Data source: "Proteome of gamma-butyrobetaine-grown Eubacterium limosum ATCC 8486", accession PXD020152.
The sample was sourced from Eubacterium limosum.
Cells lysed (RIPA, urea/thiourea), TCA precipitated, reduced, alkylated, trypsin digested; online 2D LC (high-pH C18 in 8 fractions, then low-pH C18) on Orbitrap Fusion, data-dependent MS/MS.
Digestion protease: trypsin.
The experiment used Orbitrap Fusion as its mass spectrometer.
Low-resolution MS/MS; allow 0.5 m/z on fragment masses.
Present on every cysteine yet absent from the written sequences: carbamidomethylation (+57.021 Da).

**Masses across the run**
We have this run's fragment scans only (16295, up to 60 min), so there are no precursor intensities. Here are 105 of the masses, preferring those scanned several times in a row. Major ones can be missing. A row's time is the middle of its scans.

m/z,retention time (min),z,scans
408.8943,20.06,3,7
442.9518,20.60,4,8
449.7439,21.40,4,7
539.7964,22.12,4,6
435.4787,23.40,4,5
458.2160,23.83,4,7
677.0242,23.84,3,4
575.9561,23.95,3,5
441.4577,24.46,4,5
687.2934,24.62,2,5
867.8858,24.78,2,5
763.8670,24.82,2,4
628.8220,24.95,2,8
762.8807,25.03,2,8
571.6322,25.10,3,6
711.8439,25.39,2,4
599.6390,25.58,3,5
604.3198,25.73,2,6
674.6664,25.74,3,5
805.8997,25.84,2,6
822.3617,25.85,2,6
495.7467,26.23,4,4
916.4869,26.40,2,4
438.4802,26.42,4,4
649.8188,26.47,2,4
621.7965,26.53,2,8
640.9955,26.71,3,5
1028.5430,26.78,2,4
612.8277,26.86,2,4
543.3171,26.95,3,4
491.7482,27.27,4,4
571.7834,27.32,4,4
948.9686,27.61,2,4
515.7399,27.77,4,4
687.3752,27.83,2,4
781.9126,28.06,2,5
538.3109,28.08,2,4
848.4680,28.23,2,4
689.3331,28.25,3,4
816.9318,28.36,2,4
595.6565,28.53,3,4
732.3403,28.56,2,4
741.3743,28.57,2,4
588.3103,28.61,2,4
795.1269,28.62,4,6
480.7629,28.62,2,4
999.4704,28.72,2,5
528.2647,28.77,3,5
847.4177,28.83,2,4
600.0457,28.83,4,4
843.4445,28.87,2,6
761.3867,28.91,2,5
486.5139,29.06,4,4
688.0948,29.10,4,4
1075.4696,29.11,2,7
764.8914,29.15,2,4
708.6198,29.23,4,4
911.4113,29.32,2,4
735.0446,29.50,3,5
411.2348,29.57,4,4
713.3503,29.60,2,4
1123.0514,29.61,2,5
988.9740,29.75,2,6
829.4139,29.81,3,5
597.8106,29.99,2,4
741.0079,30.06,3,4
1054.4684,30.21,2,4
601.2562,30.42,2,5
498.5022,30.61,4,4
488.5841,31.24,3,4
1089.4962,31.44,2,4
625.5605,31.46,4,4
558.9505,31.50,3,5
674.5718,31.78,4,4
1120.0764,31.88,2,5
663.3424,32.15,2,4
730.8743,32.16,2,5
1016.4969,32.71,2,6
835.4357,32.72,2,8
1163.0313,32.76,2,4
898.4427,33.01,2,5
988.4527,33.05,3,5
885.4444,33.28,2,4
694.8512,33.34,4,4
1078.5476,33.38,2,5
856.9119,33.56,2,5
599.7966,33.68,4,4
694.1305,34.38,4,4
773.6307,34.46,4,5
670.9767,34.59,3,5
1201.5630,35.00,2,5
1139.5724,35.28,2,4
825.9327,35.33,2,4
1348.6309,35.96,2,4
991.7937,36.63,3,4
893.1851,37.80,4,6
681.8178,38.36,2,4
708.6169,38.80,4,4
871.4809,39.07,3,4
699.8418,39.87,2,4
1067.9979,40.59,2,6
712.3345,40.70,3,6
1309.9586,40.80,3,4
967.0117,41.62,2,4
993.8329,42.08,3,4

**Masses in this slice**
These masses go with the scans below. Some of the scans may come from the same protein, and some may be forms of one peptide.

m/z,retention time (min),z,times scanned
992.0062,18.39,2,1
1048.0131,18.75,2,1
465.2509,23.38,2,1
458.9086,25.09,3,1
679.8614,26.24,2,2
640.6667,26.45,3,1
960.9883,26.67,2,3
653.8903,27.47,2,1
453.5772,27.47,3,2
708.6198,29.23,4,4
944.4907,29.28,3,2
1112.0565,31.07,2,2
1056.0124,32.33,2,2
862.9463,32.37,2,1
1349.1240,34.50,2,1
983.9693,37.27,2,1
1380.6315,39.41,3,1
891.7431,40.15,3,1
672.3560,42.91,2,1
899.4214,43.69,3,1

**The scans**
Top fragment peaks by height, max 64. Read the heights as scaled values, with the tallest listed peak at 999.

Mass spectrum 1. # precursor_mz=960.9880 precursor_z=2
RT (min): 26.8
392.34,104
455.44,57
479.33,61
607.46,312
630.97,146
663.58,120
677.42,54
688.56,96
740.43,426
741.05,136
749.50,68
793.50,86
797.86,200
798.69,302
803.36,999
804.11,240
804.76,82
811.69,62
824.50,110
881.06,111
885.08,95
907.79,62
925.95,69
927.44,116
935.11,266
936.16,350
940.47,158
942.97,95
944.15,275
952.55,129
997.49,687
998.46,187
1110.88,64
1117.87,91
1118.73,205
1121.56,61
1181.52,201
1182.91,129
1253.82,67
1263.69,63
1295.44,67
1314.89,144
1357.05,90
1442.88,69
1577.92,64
Leading candidate: LNVN[+0.9840]GGAIALGHPVGASGCR
How sure: moderate, 70%
Other candidates: nothing close
Protein: Acetyl-CoA acetyltransferase (B2M23_01195, A0AAC9QRC8), if the peptide is right
Assignments: 392.34: y3; 479.33: y4; 607.46: y6; 803.36: y8; 940.47: y9; 997.49: y10; 1181.52: y12; 797.86: y17²⁺; 740.43: b8; 811.69: b9; 1118.73: b12; 1314.89: b14; 1442.88: b16; 1577.92: y17-NH3; 793.50: b9-H2O; 677.42: b15-H2O²⁺; 998.46: y10 isotope

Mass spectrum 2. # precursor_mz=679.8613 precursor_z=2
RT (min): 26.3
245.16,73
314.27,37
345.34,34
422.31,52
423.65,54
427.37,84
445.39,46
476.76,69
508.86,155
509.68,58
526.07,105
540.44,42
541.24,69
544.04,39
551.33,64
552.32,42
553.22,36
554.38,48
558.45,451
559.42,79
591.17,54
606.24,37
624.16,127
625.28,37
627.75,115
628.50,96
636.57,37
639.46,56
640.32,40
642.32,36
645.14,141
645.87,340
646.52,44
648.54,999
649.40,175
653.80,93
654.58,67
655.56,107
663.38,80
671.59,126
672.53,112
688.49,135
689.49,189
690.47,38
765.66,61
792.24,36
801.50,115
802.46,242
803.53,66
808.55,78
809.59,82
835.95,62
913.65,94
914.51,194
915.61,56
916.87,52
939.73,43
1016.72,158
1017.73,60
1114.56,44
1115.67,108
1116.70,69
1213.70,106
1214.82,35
Leading candidate: IMVTLLHEM[+15.9949]QK
How sure: very high, 99%
Other candidates: nothing close
Protein: Acetyl-CoA acetyltransferase (B2M23_01195, A0AAC9QRC8)
Assignments: 422.31: y3; 551.33: y4; 688.49: y5; 801.50: y6; 914.51: y7; 1114.56: y9; 245.16: b2; 445.39: b4; 558.45: b5; 808.55: b7; 427.37: b4-H2O; 540.44: b5-H2O; 559.42: b5 isotope; 915.61: y7 isotope

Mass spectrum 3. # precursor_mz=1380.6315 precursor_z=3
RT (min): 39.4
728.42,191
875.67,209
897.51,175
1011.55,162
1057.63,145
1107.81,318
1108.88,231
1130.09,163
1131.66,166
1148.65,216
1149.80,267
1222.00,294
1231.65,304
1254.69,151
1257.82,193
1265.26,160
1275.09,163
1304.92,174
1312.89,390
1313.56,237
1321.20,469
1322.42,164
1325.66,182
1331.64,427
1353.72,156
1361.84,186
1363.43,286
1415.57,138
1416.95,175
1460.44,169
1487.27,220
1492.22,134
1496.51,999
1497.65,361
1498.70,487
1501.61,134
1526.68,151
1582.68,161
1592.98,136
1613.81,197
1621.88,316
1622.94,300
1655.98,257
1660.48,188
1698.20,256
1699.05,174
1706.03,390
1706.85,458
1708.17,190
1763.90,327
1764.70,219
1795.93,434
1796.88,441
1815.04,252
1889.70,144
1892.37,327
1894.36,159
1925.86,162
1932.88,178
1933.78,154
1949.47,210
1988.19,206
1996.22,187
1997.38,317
Leading candidate: none found

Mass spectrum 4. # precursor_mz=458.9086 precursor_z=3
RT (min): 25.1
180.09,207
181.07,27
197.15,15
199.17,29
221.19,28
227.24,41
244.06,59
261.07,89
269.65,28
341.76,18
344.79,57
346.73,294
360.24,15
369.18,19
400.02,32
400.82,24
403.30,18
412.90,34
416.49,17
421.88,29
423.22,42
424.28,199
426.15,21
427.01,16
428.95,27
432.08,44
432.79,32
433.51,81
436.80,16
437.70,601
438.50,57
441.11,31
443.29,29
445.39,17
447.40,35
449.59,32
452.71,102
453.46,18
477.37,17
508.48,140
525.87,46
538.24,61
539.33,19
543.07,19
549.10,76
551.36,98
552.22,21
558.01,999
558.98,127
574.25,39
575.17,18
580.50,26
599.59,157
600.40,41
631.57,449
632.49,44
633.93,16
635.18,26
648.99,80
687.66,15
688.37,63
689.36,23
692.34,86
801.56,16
Against scan 2, this peptide measures about 16.00 Da heavier. The peaks in common include scan 2's y4 and y5. Moved by the same mass: that scan's b2 to 261.07, b5 to 574.25.
Leading candidate: IM[+15.9949]VTLLHEM[+15.9949]QK
How sure: very high, 99%
Other candidates: nothing close
Protein: Acetyl-CoA acetyltransferase (B2M23_01195, A0AAC9QRC8)
Assignments: 551.36: y4; 688.37: y5; 508.48: y8²⁺; 558.01: y9²⁺; 631.57: y10²⁺; 261.07: b2; 574.25: b5; 412.90: b7²⁺; 443.29: b4-H2O; 552.22: y4 isotope; 575.17: b5 isotope; 689.36: y5 isotope

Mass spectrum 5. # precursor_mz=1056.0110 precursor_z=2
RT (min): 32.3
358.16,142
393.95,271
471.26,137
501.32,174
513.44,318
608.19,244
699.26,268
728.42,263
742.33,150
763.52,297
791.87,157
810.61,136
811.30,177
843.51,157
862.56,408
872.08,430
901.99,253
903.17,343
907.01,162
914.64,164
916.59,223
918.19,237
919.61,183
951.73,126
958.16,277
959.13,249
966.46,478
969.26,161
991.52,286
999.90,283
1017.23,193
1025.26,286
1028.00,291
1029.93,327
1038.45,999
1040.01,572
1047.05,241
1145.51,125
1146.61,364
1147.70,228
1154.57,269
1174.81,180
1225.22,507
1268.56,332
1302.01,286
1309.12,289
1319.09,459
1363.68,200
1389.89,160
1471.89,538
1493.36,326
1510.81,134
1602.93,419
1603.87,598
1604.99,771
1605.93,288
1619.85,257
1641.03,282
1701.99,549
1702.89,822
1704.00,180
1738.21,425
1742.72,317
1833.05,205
Leading candidate: KGLATLCVGGGMGVSTIVEM[+15.9949]D
How sure: high, 90%
Other candidates: nothing close
Protein: Acetyl-CoA acetyltransferase (B2M23_01195, A0AAC9QRC8)
Assignments: 810.61: y7; 966.46: y9; 1154.57: y11; 1268.56: y13; 471.26: b5; 843.51: b8; 1145.51: b12; 1602.93: b17; 1701.99: b18; 1047.05: parent-H2O²⁺

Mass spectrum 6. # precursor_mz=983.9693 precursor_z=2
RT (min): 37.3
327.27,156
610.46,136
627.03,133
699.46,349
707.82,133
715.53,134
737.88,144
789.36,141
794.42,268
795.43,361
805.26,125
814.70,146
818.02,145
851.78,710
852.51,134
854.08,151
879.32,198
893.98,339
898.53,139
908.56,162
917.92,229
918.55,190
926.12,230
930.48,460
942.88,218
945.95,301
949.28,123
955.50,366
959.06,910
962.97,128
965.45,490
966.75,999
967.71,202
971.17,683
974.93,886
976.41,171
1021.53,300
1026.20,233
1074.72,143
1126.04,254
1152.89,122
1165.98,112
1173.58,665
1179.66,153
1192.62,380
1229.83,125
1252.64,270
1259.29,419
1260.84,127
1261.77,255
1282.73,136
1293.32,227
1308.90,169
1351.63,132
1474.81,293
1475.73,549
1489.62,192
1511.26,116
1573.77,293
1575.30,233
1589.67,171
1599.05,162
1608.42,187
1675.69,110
Leading candidate: GLATLCVGGGMGVSTIVEMD
How sure: high, 90%
Other candidates: nothing close
Protein: Acetyl-CoA acetyltransferase (B2M23_01195, A0AAC9QRC8)
Assignments: 794.42: y7; 1252.64: y13; 1351.63: y14; 715.53: b7; 1173.58: b13; 1474.81: b16; 1573.77: b17; 974.93: parent-H2O²⁺

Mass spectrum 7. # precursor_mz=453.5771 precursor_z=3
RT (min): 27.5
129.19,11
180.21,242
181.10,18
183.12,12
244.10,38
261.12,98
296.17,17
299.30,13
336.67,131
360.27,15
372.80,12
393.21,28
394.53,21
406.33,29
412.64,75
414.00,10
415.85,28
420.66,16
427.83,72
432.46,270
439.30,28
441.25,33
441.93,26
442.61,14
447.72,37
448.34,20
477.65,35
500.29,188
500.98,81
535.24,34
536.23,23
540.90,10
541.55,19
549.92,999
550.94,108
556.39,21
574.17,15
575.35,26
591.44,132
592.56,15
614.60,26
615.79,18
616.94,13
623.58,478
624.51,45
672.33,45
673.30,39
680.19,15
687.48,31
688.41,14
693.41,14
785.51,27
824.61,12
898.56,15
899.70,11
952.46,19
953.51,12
Compared with scan 4, the neutral mass is about 15.99 Da lighter. Shared peaks include scan 4's b2. Shifted by that mass, divided by the ion's charge: that scan's y4 to 535.24, y5 to 672.33, y8²⁺ to 500.29, y9²⁺ to 549.92, y10²⁺ to 623.58.
Leading candidate: IM[+15.9949]VTLLHEMQK
How sure: very high, 99%
Other candidates: nothing close
Protein: Acetyl-CoA acetyltransferase (B2M23_01195, A0AAC9QRC8)
Assignments: 406.33: y3; 535.24: y4; 672.33: y5; 336.67: y5²⁺; 785.51: y6; 393.21: y6²⁺; 500.29: y8²⁺; 549.92: y9²⁺; 623.58: y10²⁺; 261.12: b2; 687.48: b6; 556.39: b5-H2O; 447.72: parent-H2O³⁺; 688.41: b6 isotope

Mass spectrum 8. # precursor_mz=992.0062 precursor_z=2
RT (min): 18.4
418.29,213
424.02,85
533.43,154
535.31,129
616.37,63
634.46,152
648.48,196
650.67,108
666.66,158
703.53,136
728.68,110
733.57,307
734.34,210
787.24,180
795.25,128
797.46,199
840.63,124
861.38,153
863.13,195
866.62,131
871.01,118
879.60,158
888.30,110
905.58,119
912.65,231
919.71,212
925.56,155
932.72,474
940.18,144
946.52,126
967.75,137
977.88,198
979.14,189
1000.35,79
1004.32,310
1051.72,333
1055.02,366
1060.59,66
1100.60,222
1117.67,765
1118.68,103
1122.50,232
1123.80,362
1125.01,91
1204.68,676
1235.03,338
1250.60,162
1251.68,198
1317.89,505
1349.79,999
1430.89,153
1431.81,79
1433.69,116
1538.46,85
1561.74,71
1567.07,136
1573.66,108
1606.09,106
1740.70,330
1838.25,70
Leading candidate: EIFYILSGQAQVTDN[+0.9840]GVK
How sure: high, 90%
Other candidates: nothing close
Protein: Cupin domain-containing protein (PTZ04_04585, A0ABT5UKU0)
Assignments: 418.29: y4; 533.43: y5; 634.46: y6; 733.57: y7; 861.38: y8; 932.72: y9; 1060.59: y10; 1117.67: y11; 1204.68: y12; 1317.89: y13; 1430.89: y14; 797.46: y15²⁺; 1740.70: y16; 871.01: y16²⁺; 666.66: b5; 866.62: b7; 1051.72: b9; 1122.50: b10; 1250.60: b11; 1349.79: b12; 616.37: y6-H2O; 1100.60: y11-NH3; 650.67: y13-H2O²⁺; 535.31: b4-H2O; 648.48: b5-H2O; 905.58: b8-H2O; 1433.69: b13-NH3; 1118.68: y11 isotope; 1431.81: y14 isotope

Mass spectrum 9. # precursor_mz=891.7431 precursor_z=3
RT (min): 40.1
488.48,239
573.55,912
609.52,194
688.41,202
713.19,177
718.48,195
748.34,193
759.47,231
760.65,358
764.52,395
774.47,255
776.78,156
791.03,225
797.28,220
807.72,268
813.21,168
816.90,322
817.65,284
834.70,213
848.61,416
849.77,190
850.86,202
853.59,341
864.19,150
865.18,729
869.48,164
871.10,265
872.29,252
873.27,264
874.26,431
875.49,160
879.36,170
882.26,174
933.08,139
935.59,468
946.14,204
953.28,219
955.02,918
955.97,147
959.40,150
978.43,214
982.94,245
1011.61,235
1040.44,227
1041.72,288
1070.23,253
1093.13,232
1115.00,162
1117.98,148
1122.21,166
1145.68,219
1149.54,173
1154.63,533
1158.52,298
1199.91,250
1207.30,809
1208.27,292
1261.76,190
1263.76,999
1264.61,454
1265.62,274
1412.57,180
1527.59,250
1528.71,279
Leading candidate: none found

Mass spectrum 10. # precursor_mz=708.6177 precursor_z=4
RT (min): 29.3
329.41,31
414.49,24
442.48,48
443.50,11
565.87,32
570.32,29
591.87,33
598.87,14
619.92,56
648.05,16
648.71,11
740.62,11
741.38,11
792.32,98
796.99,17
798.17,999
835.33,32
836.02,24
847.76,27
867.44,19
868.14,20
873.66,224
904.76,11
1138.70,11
Leading candidate: TLNIPEDKLNVN[+0.9840]GGAIALGHPVGASGCR
How sure: low, 60%
Other candidates: TLNIPEDKLN[+0.9840]VNGGAIALGHPVGASGCR [very low, 10%]
These differ only in where the modification sits.
Protein: Acetyl-CoA acetyltransferase (B2M23_01195, A0AAC9QRC8), if the peptide is right
Assignments for the first candidate: 798.17: y17²⁺; 847.76: y18²⁺; 835.33: y25³⁺; 329.41: b3; 442.48: b4; 414.49: a4; 443.50: b4 isotope

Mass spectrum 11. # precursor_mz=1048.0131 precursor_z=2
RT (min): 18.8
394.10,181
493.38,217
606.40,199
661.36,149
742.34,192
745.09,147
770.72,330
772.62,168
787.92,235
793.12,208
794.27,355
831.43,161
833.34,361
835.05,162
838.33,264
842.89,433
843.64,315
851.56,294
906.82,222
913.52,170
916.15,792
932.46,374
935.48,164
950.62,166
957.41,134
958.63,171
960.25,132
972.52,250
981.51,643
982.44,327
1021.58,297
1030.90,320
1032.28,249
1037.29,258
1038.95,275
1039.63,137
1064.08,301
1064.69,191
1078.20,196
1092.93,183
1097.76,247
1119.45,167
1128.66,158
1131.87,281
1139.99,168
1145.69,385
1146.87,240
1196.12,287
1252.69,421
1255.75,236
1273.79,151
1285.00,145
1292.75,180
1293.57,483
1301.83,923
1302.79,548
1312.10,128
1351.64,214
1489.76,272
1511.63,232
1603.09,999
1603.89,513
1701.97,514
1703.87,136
Relative to scan 5, the neutral mass is about 16.00 Da lighter. Shared peaks include scan 5's b12, b17 and b18. Shifted by that mass: that scan's y7 to 794.27, y9 to 950.62, y13 to 1252.69.
Leading candidate: KGLATLCVGGGMGVSTIVEMD
How sure: very high, 99%
Other candidates: nothing close
Protein: Acetyl-CoA acetyltransferase (B2M23_01195, A0AAC9QRC8)
Assignments: 394.10: y3; 493.38: y4; 606.40: y5; 794.27: y7; 950.62: y9; 1252.69: y13; 1351.64: y14; 1511.63: y15; 1145.69: b12; 1301.83: b14; 1489.76: b16; 1603.09: b17; 1701.97: b18; 851.56: b18²⁺; 916.15: b19²⁺; 981.51: b20²⁺; 1128.66: b12-NH3; 1273.79: a14; 1038.95: parent-H2O²⁺; 1146.87: b12 isotope; 1302.79: b14 isotope; 1603.89: b17 isotope

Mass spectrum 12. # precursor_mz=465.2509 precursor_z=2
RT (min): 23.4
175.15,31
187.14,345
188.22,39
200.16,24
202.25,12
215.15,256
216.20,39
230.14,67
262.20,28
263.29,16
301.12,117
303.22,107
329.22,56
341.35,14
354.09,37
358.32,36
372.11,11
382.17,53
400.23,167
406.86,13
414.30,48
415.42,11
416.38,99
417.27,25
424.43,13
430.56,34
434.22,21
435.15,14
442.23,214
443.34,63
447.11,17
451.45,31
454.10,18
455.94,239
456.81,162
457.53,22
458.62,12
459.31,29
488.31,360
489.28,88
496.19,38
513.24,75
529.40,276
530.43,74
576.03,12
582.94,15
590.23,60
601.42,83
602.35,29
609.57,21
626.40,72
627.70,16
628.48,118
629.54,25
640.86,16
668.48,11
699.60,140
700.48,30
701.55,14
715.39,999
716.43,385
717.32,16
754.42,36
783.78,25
Leading candidate: TLNIPEDK
How sure: very high, 99%
Other candidates: nothing close
Protein: Acetyl-CoA acetyltransferase (B2M23_01195, A0AAC9QRC8)
Assignments: 262.20: y2; 488.31: y4; 601.42: y5; 715.39: y6; 358.32: y6²⁺; 215.15: b2; 329.22: b3; 442.23: b4; 187.14: a2; 414.30: a4; 301.12: y5²⁺ or a3; 443.34: b4 isotope; 489.28: y4 isotope; 602.35: y5 isotope; 716.43: y6 isotope

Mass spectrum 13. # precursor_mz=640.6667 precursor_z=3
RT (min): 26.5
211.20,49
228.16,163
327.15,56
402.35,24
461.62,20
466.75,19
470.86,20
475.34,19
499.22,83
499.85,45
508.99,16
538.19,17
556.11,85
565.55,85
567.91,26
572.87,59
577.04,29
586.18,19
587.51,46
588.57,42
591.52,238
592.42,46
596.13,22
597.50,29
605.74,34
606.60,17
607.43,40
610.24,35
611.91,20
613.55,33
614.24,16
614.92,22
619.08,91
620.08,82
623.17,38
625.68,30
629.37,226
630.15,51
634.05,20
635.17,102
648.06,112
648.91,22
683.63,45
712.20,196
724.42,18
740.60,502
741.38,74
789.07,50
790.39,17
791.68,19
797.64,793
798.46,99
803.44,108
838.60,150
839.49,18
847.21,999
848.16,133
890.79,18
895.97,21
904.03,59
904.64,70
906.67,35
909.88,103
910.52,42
Leading candidate: LNVNGGAIALGHPVGASGCR
How sure: very high, 99%
Other candidates: nothing close
Protein: Acetyl-CoA acetyltransferase (B2M23_01195, A0AAC9QRC8)
Assignments: 607.43: y6; 803.44: y8; 499.22: y10²⁺; 556.11: y11²⁺; 591.52: y12²⁺; 648.06: y13²⁺; 683.63: y14²⁺; 712.20: y15²⁺; 740.60: y16²⁺; 797.64: y17²⁺; 847.21: y18²⁺; 904.03: y19²⁺; 228.16: b2; 327.15: b3; 211.20: b2-NH3

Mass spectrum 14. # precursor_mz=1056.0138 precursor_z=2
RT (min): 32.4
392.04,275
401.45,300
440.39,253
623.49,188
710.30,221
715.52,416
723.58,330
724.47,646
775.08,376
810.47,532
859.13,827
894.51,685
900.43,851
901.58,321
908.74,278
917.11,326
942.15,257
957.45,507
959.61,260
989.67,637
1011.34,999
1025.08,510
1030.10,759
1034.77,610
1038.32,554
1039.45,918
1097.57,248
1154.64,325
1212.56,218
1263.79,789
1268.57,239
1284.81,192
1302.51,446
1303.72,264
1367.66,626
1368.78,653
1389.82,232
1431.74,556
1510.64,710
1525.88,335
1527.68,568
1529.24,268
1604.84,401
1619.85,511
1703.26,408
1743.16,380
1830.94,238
The same precursor as scan 5 and at about the same time. The peaks in common include that scan's y7, y11 and y13.
Leading candidate: KGLATLCVGGGMGVSTIVEM[+15.9949]D
How sure: very high, 98%
Other candidates: nothing close
Protein: Acetyl-CoA acetyltransferase (B2M23_01195, A0AAC9QRC8)
Assignments: 723.58: y6; 810.47: y7; 1097.57: y10; 1154.64: y11; 1268.57: y13; 1367.66: y14; 1527.68: y15; 900.43: b9; 957.45: b10; 1830.94: b19; 989.67: b20²⁺; 392.04: y3-H2O; 1284.81: b14-NH3; 901.58: b9 isotope; 1368.78: y14 isotope

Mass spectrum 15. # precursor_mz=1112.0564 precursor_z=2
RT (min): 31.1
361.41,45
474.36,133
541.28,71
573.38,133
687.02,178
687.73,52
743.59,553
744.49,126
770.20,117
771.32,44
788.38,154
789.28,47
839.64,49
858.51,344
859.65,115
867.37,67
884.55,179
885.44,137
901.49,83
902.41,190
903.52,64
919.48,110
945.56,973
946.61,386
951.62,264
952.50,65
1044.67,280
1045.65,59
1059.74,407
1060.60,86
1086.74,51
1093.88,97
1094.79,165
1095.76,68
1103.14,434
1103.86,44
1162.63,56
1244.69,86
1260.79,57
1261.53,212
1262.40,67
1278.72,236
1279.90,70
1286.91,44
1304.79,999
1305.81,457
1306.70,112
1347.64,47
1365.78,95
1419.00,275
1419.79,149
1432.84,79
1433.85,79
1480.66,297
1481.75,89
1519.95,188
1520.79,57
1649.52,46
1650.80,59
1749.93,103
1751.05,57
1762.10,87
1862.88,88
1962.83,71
Leading candidate: none found

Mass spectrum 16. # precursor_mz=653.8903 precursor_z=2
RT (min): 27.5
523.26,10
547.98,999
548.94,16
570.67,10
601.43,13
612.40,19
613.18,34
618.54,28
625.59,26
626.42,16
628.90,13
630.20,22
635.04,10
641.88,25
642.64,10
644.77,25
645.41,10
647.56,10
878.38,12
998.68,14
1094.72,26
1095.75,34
Leading candidate: VIPPGSLVVGSPGK
How sure: low, 60%
Other candidates: nothing close
Protein: Gamma carbonic anhydrase family protein (B2M23_01165, A0AAC9W1P1), if the peptide is right
Assignments: 1094.72: y12; 547.98: y12²⁺; 644.77: parent-H2O²⁺

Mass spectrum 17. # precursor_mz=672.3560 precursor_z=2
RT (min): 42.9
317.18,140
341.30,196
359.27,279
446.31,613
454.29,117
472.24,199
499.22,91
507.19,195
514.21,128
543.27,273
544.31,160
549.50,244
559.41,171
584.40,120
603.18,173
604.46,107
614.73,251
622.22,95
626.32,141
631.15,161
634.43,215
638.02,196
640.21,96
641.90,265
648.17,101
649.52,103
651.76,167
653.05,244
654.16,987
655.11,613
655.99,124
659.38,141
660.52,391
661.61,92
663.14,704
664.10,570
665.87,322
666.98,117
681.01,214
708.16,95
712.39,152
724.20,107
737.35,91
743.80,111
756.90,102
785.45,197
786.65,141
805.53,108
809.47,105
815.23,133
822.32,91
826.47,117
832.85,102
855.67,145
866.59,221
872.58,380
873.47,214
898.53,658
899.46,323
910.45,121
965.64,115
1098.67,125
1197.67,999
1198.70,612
Leading candidate: GKEDEEIPSIVK
How sure: low, 45%
Other candidates: nothing close
Protein: Uncharacterized protein (ELLFYP34_03667, A0A6N3G3H6), if the peptide is right
Assignments: 359.27: y3; 446.31: y4; 543.27: y5; 785.45: y7; 559.41: b5; 898.53: b8; 1098.67: b10; 1197.67: b11; 341.30: y3-H2O; 663.14: parent-H2O²⁺; 899.46: b8 isotope; 1198.70: b11 isotope

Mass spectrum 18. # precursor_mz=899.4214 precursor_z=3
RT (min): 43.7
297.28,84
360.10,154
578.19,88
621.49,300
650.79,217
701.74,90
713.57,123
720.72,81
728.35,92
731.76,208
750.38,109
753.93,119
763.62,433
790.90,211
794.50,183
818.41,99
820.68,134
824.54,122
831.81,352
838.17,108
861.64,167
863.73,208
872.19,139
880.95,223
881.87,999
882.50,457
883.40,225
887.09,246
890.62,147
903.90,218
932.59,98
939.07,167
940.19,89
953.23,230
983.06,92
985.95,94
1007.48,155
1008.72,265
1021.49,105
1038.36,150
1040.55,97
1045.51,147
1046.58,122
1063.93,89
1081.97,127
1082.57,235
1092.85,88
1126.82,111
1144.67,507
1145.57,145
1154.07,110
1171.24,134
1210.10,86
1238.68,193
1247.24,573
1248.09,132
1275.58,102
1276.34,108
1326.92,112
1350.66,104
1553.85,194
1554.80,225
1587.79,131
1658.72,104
Leading candidate: AGLTIDDMDLVEANEAFAAQSCAVGK
How sure: high, 90%
Other candidates: nothing close
Protein: Acetyl-CoA acetyltransferase (B2M23_01195, A0AAC9QRC8)
Assignments: 621.49: y6; 820.68: y8; 1238.68: y12; 882.50: y17²⁺; 1063.93: y20²⁺; 932.59: b9; 1045.51: b10; 1144.67: b11; 1587.79: b15; 794.50: b15²⁺; 1658.72: b16; 903.90: b17²⁺; 939.07: b18²⁺; 1081.97: b21²⁺; 1247.24: b24²⁺; 1021.49: y10-NH3; 1038.36: y10 or b20²⁺; 1046.58: b10 isotope; 1145.57: b11 isotope

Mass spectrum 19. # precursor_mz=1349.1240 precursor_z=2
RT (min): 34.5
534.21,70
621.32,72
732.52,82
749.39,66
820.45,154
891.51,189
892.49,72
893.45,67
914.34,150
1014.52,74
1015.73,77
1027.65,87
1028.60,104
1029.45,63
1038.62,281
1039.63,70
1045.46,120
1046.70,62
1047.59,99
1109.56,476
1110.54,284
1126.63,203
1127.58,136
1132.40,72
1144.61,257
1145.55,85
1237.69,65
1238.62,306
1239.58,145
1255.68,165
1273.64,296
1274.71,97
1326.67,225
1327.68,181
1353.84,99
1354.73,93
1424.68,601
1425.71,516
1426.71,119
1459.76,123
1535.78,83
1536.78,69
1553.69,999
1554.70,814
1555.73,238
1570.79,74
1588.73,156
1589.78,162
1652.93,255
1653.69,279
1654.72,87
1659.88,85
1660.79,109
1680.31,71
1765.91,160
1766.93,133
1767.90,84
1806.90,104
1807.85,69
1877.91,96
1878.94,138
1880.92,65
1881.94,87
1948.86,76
Relative to scan 18, this peptide measures about 0.99 Da heavier. The peaks in common include scan 18's b10, b11, y6, y8 and y12.
Leading candidate: AGLTIDDMDLVEAN[+0.9840]EAFAAQSCAVGK
How sure: very high, 98%
Other candidates: nothing close
Protein: Acetyl-CoA acetyltransferase (B2M23_01195, A0AAC9QRC8)
Assignments: 534.21: y5; 621.32: y6; 749.39: y7; 820.45: y8; 891.51: y9; 1038.62: y10; 1109.56: y11; 1238.62: y12; 1353.84: y13; 1424.68: y14; 1553.69: y15; 1652.93: y16; 1765.91: y17; 1880.92: y18; 1045.46: b10; 1144.61: b11; 1273.64: b12; 1459.76: b14; 1588.73: b15; 1659.88: b16; 1806.90: b17; 1877.91: b18; 1948.86: b19; 1535.78: y15-H2O; 914.34: b9-H2O; 1027.65: b10-H2O; 1126.63: b11-H2O; 1255.68: b12-H2O; 1326.67: b13-H2O; 1570.79: b15-H2O; 892.49: y9 isotope; 1039.63: y10 isotope; 1110.54: y11 isotope; 1127.58: b11-H2O isotope; 1145.55: b11 isotope; 1239.58: y12 isotope; 1274.71: b12 isotope; 1327.68: b13-H2O isotope; 1354.73: y13 isotope; 1425.71: y14 isotope; 1554.70: y15 isotope; 1589.78: b15 isotope; 1660.79: b16 isotope; 1766.93: y17 isotope; 1807.85: b17 isotope; 1878.94: b18 isotope; 1881.94: y18 isotope

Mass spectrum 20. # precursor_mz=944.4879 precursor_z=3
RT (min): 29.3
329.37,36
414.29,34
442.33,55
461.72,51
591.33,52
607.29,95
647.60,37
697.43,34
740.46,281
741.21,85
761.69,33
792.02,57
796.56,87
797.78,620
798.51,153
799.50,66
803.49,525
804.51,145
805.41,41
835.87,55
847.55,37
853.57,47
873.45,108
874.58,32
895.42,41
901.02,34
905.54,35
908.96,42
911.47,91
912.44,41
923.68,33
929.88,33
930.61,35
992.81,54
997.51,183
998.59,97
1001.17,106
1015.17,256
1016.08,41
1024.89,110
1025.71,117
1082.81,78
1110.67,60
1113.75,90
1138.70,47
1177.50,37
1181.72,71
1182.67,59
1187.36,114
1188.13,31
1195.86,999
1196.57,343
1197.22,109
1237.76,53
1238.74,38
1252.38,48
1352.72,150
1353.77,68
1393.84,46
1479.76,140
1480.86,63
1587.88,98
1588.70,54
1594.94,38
Relative to scan 13, this peptide measures about 911.46 Da heavier. The peaks in common include that scan's y6, y8, y12²⁺, y16²⁺ and y18²⁺.
Leading candidate: TLNIPEDKLNVN[+0.9840]GGAIALGHPVGASGCR
How sure: very high, 98%
Other candidates: nothing close
Protein: Acetyl-CoA acetyltransferase (B2M23_01195, A0AAC9QRC8)
Assignments: 607.29: y6; 803.49: y8; 997.51: y10; 1181.72: y12; 591.33: y12²⁺; 1479.76: y16; 740.46: y16²⁺; 1594.94: y17; 847.55: y18²⁺; 1024.89: y21²⁺; 1082.81: y22²⁺; 1195.86: y24²⁺; 1252.38: y25²⁺; 873.45: y26³⁺; 442.33: b4; 911.47: b8; 1138.70: b10; 1237.76: b11; 1352.72: b12; 1015.17: b20²⁺; 895.42: y19-H2O²⁺; 414.29: a4; 797.78: y17²⁺ or y24³⁺; 804.51: y8 isotope; 912.44: b8 isotope; 998.59: y10 isotope; 1182.67: y12 isotope; 1238.74: b11 isotope; 1353.77: b12 isotope; 1480.86: y16 isotope

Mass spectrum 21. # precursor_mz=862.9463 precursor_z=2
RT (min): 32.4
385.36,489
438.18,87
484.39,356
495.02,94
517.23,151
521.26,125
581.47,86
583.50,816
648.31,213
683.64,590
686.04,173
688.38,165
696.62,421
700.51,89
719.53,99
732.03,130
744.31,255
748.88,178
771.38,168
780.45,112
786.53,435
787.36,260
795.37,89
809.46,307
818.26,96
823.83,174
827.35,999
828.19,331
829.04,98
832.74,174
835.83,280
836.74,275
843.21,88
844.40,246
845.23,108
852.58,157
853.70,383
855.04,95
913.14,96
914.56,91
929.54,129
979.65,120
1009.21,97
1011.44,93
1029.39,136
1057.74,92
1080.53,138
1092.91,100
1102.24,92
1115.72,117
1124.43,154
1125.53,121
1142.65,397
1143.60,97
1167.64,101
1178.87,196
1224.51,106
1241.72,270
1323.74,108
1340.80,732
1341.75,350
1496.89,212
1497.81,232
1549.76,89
Leading candidate: SYYENSDGIIVVRPL
How sure: very high, 99%
Other candidates: nothing close
Protein: Gamma carbonic anhydrase family protein (B2M23_01165, A0AAC9W1P1)
Assignments: 385.36: y3; 484.39: y4; 583.50: y5; 696.62: y6; 744.31: b6; 1029.39: b9; 1142.65: b10; 1241.72: b11; 1340.80: b12; 1496.89: b13; 1011.44: b9-H2O; 1323.74: b12-NH3; 853.70: parent-H2O²⁺; 1143.60: b10 isotope; 1341.75: b12 isotope; 1497.81: b13 isotope

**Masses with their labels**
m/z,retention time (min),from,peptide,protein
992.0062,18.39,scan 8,EIFYILSGQAQVTDN[+0.9840]GVK,Cupin domain-containing protein (A0ABT5UKU0)
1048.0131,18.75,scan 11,KGLATLCVGGGMGVSTIVEMD,Acetyl-CoA acetyltransferase (A0AAC9QRC8)
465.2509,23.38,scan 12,TLNIPEDK,Acetyl-CoA acetyltransferase (A0AAC9QRC8)
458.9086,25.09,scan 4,IM[+15.9949]VTLLHEM[+15.9949]QK,Acetyl-CoA acetyltransferase (A0AAC9QRC8)
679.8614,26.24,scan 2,IMVTLLHEM[+15.9949]QK,Acetyl-CoA acetyltransferase (A0AAC9QRC8)
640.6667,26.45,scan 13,LNVNGGAIALGHPVGASGCR,Acetyl-CoA acetyltransferase (A0AAC9QRC8)
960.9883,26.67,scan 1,LNVN[+0.9840]GGAIALGHPVGASGCR (uncertain),"Acetyl-CoA acetyltransferase (A0AAC9QRC8), if the peptide is right"
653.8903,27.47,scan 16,VIPPGSLVVGSPGK (uncertain),"Gamma carbonic anhydrase family protein (A0AAC9W1P1), if the peptide is right"
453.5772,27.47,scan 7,IM[+15.9949]VTLLHEMQK,Acetyl-CoA acetyltransferase (A0AAC9QRC8)
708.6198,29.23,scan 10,TLNIPEDKLNVN[+0.9840]GGAIALGHPVGASGCR (uncertain),"Acetyl-CoA acetyltransferase (A0AAC9QRC8), if the peptide is right"
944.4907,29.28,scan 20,TLNIPEDKLNVN[+0.9840]GGAIALGHPVGASGCR,Acetyl-CoA acetyltransferase (A0AAC9QRC8)
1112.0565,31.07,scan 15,no label,-
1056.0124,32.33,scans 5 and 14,KGLATLCVGGGMGVSTIVEM[+15.9949]D,Acetyl-CoA acetyltransferase (A0AAC9QRC8)
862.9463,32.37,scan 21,SYYENSDGIIVVRPL,Gamma carbonic anhydrase family protein (A0AAC9W1P1)
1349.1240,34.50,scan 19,AGLTIDDMDLVEAN[+0.9840]EAFAAQSCAVGK,Acetyl-CoA acetyltransferase (A0AAC9QRC8)
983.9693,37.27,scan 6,GLATLCVGGGMGVSTIVEMD,Acetyl-CoA acetyltransferase (A0AAC9QRC8)
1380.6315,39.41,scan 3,no label,-
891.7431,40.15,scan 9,no label,-
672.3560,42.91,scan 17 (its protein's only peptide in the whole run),GKEDEEIPSIVK (only a guess),"Uncharacterized protein (A0A6N3G3H6), if the peptide is right (rests on one peptide)"
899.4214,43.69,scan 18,AGLTIDDMDLVEANEAFAAQSCAVGK,Acetyl-CoA acetyltransferase (A0AAC9QRC8)

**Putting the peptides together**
- Scans 2, 4, 5, 6, 7, 11, 12, 13, 14, 18, 19 and 20: 7 peptides of Acetyl-CoA acetyltransferase (B2M23_01195, A0AAC9QRC8). These scans cover residues 304-368 and 373-393 of its 393 residues. Scans 1 and 10 may belong here too.